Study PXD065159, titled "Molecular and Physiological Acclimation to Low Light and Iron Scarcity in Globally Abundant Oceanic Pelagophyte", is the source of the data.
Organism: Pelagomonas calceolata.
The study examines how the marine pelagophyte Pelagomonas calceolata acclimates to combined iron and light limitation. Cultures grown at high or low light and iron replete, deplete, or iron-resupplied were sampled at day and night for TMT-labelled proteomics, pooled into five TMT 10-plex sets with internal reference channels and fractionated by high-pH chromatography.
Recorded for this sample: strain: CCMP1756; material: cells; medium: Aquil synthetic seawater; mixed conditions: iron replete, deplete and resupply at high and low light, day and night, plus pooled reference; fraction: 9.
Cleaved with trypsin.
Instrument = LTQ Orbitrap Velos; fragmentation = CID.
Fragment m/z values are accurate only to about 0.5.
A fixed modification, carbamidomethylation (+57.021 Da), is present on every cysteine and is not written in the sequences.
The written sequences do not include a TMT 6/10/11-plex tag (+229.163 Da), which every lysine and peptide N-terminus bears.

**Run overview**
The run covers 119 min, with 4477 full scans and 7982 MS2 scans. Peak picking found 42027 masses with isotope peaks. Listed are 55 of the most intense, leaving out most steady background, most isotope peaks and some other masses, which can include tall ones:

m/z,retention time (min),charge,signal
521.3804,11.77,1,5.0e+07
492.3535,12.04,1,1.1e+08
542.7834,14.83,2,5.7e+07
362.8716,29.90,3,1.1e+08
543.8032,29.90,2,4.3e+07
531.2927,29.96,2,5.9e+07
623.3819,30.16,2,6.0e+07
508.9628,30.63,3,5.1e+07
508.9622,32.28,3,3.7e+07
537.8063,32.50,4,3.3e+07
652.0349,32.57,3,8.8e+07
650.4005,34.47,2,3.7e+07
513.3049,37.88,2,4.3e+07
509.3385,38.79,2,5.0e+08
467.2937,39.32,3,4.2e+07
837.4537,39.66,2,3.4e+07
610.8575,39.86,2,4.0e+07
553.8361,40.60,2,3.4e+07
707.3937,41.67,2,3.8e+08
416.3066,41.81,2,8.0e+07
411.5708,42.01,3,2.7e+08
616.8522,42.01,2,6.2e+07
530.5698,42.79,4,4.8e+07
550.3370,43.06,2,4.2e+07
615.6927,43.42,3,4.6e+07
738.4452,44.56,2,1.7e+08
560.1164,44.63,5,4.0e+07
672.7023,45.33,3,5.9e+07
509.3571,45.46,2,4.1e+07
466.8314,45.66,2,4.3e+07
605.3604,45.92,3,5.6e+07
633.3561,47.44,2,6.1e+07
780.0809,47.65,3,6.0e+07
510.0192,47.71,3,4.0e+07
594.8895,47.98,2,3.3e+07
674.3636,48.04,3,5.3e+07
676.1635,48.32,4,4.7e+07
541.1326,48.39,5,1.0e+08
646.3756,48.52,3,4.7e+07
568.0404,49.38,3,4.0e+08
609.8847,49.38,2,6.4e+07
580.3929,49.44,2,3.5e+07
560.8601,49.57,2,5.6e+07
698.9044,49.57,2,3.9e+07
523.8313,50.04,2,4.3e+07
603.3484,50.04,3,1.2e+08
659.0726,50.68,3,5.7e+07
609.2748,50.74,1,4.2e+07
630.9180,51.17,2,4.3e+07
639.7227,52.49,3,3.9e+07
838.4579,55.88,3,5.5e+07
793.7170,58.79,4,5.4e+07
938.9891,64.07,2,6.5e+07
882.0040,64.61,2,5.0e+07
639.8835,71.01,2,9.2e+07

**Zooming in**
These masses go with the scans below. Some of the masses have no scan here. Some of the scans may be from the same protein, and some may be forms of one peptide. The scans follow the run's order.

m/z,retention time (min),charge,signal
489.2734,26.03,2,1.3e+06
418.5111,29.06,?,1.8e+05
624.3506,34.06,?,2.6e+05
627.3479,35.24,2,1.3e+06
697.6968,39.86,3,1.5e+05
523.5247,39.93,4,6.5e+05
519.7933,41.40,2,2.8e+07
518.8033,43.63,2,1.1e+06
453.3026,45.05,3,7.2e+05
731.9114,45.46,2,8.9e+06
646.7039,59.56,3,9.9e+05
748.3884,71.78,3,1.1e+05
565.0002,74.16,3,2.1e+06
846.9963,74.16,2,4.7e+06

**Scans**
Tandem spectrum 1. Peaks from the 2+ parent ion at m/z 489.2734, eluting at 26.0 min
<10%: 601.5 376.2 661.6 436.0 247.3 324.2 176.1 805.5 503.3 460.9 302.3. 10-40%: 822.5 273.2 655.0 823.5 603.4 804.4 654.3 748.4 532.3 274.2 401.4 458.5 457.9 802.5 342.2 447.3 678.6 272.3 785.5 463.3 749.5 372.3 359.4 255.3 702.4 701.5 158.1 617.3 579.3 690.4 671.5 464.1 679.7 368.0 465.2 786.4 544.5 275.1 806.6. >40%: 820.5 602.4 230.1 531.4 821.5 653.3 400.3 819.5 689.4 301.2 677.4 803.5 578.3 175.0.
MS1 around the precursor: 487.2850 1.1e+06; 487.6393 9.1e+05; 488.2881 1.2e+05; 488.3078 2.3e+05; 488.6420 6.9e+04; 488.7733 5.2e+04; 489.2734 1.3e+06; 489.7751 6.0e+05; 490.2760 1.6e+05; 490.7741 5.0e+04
Fragment matches: y1 175.0 | y3 376.2 | y4 447.3 | y5 578.3 | y6 677.4 | b1 301.2 | b2 400.3 | b3 531.4 | b4 602.4 | b5 689.4 | b6 803.5 | y1-NH3 158.1 | b5-H2O 671.5 | b6-H2O 785.5 | a1 273.2 | a2 372.3 | a3 503.3 | b2 isotope 401.4 | b3 isotope 532.3 | y5 isotope 579.3 | b4 isotope 603.4 | y6 isotope 678.6 | b5 isotope 690.4 | b6 isotope 804.4
Proposed sequence: AVMASNR (99%)
Source protein: Protein kinase domain-containing protein (PCAL00307_LOCUS14565, A0A7S4E9P7)

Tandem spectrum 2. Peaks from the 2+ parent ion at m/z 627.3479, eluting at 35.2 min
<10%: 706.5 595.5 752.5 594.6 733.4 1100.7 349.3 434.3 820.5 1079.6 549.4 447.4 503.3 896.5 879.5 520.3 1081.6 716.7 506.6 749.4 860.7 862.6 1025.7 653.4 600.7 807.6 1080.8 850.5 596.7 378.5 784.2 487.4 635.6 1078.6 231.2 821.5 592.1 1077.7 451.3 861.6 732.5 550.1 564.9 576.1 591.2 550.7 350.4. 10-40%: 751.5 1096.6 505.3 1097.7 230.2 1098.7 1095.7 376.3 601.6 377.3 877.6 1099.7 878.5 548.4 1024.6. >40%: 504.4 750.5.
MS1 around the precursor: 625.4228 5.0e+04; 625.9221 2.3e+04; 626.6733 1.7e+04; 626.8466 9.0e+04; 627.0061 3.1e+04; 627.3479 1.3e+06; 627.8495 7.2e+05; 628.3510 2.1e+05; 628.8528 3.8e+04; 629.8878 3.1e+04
Fragment matches: y1 376.3 | y2 447.4 | y3 504.4 | y5 706.5 | y6 820.5 | y7 877.6 | b1 377.3 | b2 434.3 | b3 548.4 | b5 750.5 | b6 807.6 | b7 878.5 | y3-NH3 487.4 | b5-H2O 732.5 | b5-NH3 733.4 | a1 349.3 | a3 520.3 | a7 850.5 | b1 isotope 378.5 | y3 isotope 505.3 | b3 isotope 549.4 | b5 isotope 751.5 | y6 isotope 821.5 | b7 isotope 879.5
Proposed sequence: FGNSDGAK (99%)
Source protein: RanBD1 domain-containing protein (PECAL_6P13880, A0A8J2T1Z3)

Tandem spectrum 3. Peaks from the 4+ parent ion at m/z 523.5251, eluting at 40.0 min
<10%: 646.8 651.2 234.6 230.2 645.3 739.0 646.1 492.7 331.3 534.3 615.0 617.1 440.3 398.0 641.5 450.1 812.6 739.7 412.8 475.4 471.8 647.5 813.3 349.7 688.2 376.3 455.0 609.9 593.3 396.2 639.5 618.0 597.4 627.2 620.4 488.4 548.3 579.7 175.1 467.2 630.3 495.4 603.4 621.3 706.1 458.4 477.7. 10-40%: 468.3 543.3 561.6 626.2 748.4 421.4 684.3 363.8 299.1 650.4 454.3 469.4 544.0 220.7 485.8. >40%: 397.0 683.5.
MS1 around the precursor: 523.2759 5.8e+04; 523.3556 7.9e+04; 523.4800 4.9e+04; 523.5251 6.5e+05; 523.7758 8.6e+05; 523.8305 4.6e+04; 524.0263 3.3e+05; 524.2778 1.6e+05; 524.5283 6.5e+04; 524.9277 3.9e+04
Fragment matches: y1 175.1 | y3 645.3 | y4++ 397.0 | y5++ 454.3 | y7++ 561.6 | y8++ 626.2 | y9++ 683.5 | y11++ 812.6 | b1 331.3 | b2 468.3 | b2++ 234.6 | b3 597.4 | b3++ 299.1 | b4++ 363.8 | b5++ 421.4 | b6++ 485.8 | b7++ 543.3 | b9++ 650.4 | y10-H2O++ 739.0 | b7-H2O++ 534.3 | a2 440.3 | b2 isotope 469.4
Proposed sequence: THEEDEDVDFKIR (99%)
Source protein: RanBD1 domain-containing protein (PECAL_6P13880, A0A8J2T1Z3)

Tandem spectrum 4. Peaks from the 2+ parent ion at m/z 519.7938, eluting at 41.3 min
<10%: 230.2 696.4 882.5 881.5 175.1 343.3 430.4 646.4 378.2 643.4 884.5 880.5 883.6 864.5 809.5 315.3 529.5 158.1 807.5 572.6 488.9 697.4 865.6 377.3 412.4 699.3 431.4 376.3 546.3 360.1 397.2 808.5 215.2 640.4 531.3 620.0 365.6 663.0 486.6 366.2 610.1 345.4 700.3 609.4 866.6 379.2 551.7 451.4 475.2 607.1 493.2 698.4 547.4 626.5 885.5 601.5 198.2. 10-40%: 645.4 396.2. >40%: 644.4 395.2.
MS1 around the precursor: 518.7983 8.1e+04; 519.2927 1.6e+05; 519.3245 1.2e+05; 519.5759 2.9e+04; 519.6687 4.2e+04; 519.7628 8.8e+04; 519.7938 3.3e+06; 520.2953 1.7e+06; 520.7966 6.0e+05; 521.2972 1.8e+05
Fragment matches: y1 175.1 | y3 395.2 | y6 696.4 | b1 343.3 | b2 430.4 | b3 529.5 | b4 644.4 | b5 807.5 | b6 864.5 | y1-NH3 158.1 | y3-H2O 377.3 | y3-NH3 378.2 | b2-H2O 412.4 | a1 315.3 | y3-NH3 isotope 379.2 | y3 isotope 396.2 | b2 isotope 431.4 | b4 isotope 645.4 | y6 isotope 697.4 | b5 isotope 808.5 | b6 isotope 865.6
Proposed sequence: LSVDYGR (98%)
Source protein: Tubulin alpha chain (PECAL_2P15210, A0A8J2WWD7)

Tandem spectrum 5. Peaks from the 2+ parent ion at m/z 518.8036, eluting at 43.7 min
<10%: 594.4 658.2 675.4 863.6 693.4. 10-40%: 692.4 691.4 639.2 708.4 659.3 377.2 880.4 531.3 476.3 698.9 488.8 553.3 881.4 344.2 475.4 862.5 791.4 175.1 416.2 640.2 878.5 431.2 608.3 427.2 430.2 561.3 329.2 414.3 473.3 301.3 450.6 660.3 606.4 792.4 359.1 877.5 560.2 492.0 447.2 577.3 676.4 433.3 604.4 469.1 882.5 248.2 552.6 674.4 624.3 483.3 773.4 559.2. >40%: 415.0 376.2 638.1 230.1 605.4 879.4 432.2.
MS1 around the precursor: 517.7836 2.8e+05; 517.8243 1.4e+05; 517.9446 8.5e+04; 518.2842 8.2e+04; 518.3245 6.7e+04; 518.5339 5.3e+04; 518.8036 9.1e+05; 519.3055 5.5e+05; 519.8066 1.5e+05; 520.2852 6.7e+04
Fragment matches: y1 175.1 | y4 432.2 | y5 561.3 | y6 708.4 | b1 329.2 | b2 476.3 | b3 605.4 | b4 692.4 | b5 791.4 | b6 862.5 | y6-NH3 691.4 | b4-H2O 674.4 | b5-H2O 773.4 | a1 301.3 | a3 577.3 | y4 isotope 433.3 | b3 isotope 606.4 | b4 isotope 693.4 | b5 isotope 792.4 | b6 isotope 863.6
Proposed sequence: VFESVAR (99%)
Source protein: CCR4-Not complex component Not1 C-terminal domain-containing protein (PECAL_2P19540, A0A8J2SAF8)

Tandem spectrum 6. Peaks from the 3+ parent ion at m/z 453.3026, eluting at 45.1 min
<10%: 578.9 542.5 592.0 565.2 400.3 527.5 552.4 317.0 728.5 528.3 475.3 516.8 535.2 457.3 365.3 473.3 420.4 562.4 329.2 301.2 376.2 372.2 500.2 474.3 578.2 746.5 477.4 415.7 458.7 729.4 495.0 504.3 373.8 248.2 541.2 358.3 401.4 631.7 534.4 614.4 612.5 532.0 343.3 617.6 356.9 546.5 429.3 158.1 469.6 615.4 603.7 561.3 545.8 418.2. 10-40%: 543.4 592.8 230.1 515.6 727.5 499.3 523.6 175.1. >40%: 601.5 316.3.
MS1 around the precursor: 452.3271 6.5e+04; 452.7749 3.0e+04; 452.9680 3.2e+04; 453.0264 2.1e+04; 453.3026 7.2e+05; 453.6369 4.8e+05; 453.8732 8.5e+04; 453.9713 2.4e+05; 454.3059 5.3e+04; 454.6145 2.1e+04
Fragment matches: y1 175.1 | y3++ 316.3 | y4 746.5 | y7++ 515.6 | b1 329.2 | b2 400.3 | b3 499.3 | b4 612.5 | b5 727.5 | b7++ 592.8 | a1 301.2 | b2 isotope 401.4 | b3 isotope 500.2 | b5 isotope 728.5
Proposed sequence: VAVLDKVR (99%)
Source protein: peptidylprolyl isomerase (PECAL_2P30640, A0A8J2SNW8)

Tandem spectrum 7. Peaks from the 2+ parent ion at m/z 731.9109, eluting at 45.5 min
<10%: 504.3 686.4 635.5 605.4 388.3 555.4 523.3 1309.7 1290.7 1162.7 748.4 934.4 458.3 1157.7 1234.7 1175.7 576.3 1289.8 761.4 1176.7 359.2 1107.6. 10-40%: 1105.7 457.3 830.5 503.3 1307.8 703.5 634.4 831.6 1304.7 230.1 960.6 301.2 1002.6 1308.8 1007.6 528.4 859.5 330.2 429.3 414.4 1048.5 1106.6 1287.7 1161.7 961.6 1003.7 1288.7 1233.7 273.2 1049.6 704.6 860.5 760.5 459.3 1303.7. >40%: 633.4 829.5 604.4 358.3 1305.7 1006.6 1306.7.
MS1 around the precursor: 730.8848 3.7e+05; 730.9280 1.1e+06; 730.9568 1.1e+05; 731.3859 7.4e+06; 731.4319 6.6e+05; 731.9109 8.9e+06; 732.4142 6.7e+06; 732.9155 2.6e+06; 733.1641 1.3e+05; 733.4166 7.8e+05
Fragment matches: y4 503.3 | y6 760.5 | y7 859.5 | y8 1006.6 | y9 1105.7 | b1 358.3 | b2 457.3 | b3 604.4 | b4 703.5 | b6 960.6 | b8 1175.7 | b4-NH3 686.4 | b8-H2O 1157.7 | a1 330.2 | a2 429.3 | a3 576.3 | b1 isotope 359.2 | b2 isotope 458.3 | y4 isotope 504.3 | b3 isotope 605.4 | b4 isotope 704.6 | y7 isotope 860.5 | b6 isotope 961.6 | y8 isotope 1007.6 | y9 isotope 1106.6
Proposed sequence: QVFVQESQLR (95%)
Source protein: Uncharacterized protein (PECAL_6P20630, A0A8J2WTN1)

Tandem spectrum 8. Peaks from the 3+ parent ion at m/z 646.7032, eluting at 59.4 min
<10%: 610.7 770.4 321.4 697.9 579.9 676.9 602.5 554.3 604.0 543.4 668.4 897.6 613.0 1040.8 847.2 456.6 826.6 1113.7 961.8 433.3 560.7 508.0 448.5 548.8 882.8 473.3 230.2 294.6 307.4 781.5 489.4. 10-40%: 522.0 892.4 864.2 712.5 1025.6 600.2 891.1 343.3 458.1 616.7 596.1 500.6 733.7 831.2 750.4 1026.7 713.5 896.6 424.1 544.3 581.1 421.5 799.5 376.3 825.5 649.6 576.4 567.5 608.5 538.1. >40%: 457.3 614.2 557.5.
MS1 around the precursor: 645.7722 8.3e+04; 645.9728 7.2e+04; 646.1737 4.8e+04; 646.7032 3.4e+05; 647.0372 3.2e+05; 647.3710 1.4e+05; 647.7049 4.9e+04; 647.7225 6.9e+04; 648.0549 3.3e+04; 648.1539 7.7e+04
Fragment matches: y4 473.3 | y5 544.3 | y6++ 321.4 | y7 712.5 | y8 825.5 | y9 896.6 | y10 1025.6 | b6++ 457.3 | b7++ 522.0 | b8 1113.7 | b8++ 557.5 | b9++ 614.2 | b10++ 649.6 | b11++ 697.9 | b12++ 733.7 | b14++ 847.2 | b15++ 882.8 | b4-NH3 668.4 | b4++ or y3-NH3 343.3 | y7 isotope 713.5 | y8 isotope 826.6 | y9 isotope 897.6 | y10 isotope 1026.7
Proposed sequence: AIRDIDEALAPALNAR (99%)
Source protein: CCR4-Not complex component Not1 C-terminal domain-containing protein (PECAL_2P19540, A0A8J2SAF8)

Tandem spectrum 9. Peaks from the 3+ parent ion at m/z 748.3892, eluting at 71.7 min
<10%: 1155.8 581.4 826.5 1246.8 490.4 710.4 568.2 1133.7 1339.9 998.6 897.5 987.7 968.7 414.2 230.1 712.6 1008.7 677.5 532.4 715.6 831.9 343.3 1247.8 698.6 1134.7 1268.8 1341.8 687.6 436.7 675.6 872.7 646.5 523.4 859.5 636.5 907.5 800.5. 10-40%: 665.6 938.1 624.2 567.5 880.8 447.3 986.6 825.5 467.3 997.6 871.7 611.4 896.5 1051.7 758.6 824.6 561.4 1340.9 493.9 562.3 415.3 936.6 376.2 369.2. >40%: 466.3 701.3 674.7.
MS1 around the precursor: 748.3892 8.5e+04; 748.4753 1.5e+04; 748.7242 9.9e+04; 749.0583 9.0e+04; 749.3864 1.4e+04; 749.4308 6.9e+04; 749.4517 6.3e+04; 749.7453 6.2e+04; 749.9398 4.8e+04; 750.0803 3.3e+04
Fragment matches: y3 369.2 | y4 466.3 | y5 581.4 | y6 710.4 | y7 825.5 | y8 896.5 | y9 997.6 | b2 415.3 | b4 611.4 | b5 758.6 | b6 871.7 | b7 986.6 | b7++ 493.9 | b8 1133.7 | b8++ 567.5 | b9 1246.8 | b9++ 624.2 | b10++ 674.7 | b15++ 938.1 | y9-H2O++ 490.4 | b7-H2O 968.7 | b10-H2O++ 665.6 | b11-H2O++ 701.3 | b14-H2O++ 880.8 | y4 isotope 467.3 | y7 isotope 826.5 | b6 isotope 872.7 | y8 isotope 897.5 | b7 isotope 987.7 | y9 isotope 998.6 | b8 isotope 1134.7 | b9 isotope 1247.8
Proposed sequence: GQPVFLDFLTADEDPPPR (99%)
Source protein: Ion transport domain-containing protein (PCAL00307_LOCUS135, A0A7S4E2C7)

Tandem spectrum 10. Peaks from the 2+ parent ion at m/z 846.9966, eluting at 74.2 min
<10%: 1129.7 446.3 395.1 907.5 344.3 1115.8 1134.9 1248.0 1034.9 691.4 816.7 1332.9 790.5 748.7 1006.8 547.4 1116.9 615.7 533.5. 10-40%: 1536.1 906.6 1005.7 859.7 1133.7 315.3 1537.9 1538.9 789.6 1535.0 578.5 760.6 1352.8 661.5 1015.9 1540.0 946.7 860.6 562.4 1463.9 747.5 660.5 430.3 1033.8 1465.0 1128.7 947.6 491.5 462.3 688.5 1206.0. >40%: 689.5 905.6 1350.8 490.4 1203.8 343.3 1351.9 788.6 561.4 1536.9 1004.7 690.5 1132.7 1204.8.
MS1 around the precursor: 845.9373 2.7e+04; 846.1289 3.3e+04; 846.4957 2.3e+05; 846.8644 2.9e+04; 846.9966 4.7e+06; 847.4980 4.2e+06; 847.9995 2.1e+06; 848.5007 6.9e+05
Fragment matches: y4 446.3 | y5 547.4 | y6 660.5 | y7 747.5 | y9 905.6 | y10 1004.7 | y11 1132.7 | y12 1203.8 | y13 1350.8 | b1 343.3 | b2 490.4 | b3 561.4 | b4 689.5 | b5 788.6 | b6 859.7 | b7 946.7 | y8-H2O 816.7 | y11-NH3 1115.8 | y13-H2O 1332.9 | b9-H2O 1128.7 | a1 315.3 | a2 462.3 | a3 533.5 | a4 661.5 | a5 760.6 | b2 isotope 491.5 | b3 isotope 562.4 | b4 isotope 690.5 | b5 isotope 789.6 | b6 isotope 860.6 | y9 isotope 906.6 | y10 isotope 1005.7 | y11-NH3 isotope 1116.9 | y11 isotope 1133.7 | y12 isotope 1204.8 | y13 isotope 1351.9
Proposed sequence: LFAQVASSLTASLR (99%)
Source protein: Tubulin alpha chain (PECAL_2P15210, A0A8J2WWD7)

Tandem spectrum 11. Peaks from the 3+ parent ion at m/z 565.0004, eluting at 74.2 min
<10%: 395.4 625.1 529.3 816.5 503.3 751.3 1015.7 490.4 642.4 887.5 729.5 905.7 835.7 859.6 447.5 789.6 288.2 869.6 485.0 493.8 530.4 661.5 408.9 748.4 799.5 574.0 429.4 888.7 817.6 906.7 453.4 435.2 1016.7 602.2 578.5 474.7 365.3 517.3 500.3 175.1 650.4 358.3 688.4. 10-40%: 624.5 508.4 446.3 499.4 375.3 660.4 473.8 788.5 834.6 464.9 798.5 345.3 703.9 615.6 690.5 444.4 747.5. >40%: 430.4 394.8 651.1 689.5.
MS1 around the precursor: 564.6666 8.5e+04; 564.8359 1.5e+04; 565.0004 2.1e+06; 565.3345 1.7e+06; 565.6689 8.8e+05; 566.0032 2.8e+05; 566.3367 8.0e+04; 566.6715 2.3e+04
Same neutral mass as scan 10, in a different charge state and at about the same time. The peaks in common include that scan's b2, b4, b5, b6, y4, y6, y7 and y9.
Fragment matches: y1 175.1 | y2 288.2 | y3 375.3 | y4 446.3 | y6 660.4 | y7 747.5 | y8 834.6 | y9 905.7 | y9++ 453.4 | b2 490.4 | b4 689.5 | b4++ 345.3 | b5 788.5 | b5++ 394.8 | b6 859.6 | b6++ 430.4 | b7++ 473.8 | b8++ 517.3 | b9++ 574.0 | b10++ 624.5 | b12++ 703.9 | y5-H2O 529.3 | y6-H2O 642.4 | y7-H2O 729.5 | y8-H2O 816.5 | y9-H2O 887.5 | y9-H2O++ 444.4 | b7-H2O++ 464.9 | b8-H2O++ 508.4 | b10-H2O++ 615.6 | b11-H2O++ 651.1 | b4 isotope 690.5 | y7 isotope 748.4 | b5 isotope 789.6 | y8-H2O isotope 817.6 | y8 isotope 835.7 | y9-H2O isotope 888.7 | y9 isotope 906.7
Proposed sequence: LFAQVASSLTASLR (99%)
Source protein: Tubulin alpha chain (PECAL_2P15210, A0A8J2WWD7)

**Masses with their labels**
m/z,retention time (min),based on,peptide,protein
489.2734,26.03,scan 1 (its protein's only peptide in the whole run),AVMASNR,Protein kinase domain-containing protein (A0A7S4E9P7) (rests on one peptide)
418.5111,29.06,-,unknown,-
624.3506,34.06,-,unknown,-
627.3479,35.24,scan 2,FGNSDGAK,RanBD1 domain-containing protein (A0A8J2T1Z3)
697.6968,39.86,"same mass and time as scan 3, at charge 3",THEEDEDVDFKIR,RanBD1 domain-containing protein (A0A8J2T1Z3)
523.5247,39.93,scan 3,THEEDEDVDFKIR,RanBD1 domain-containing protein (A0A8J2T1Z3)
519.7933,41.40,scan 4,LSVDYGR,Tubulin alpha chain (A0A8J2WWD7)
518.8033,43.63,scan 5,VFESVAR,CCR4-Not complex component Not1 C-terminal domain-containing protein (A0A8J2SAF8)
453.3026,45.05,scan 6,VAVLDKVR,peptidylprolyl isomerase (A0A8J2SNW8)
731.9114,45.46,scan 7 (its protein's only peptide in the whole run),QVFVQESQLR,Uncharacterized protein (A0A8J2WTN1) (rests on one peptide)
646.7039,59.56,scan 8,AIRDIDEALAPALNAR,CCR4-Not complex component Not1 C-terminal domain-containing protein (A0A8J2SAF8)
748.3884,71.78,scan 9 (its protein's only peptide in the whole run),GQPVFLDFLTADEDPPPR,Ion transport domain-containing protein (A0A7S4E2C7) (rests on one peptide)
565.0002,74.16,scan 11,LFAQVASSLTASLR,Tubulin alpha chain (A0A8J2WWD7)
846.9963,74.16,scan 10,LFAQVASSLTASLR,Tubulin alpha chain (A0A8J2WWD7)

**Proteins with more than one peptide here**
- Scans 2 and 3: 2 peptides of RanBD1 domain-containing protein (PECAL_6P13880, A0A8J2T1Z3). These scans cover residues 112-124 and 218-225 of its 272 residues.
- Scans 4, 10 and 11: 2 peptides of Tubulin alpha chain (PECAL_2P15210, A0A8J2WWD7). These scans cover residues 157-163 and 230-243 of its 453 residues.
- Scans 5 and 8: 2 peptides of CCR4-Not complex component Not1 C-terminal domain-containing protein (PECAL_2P19540, A0A8J2SAF8). These scans cover residues 706-721 and 1671-1677 of its 1699 residues.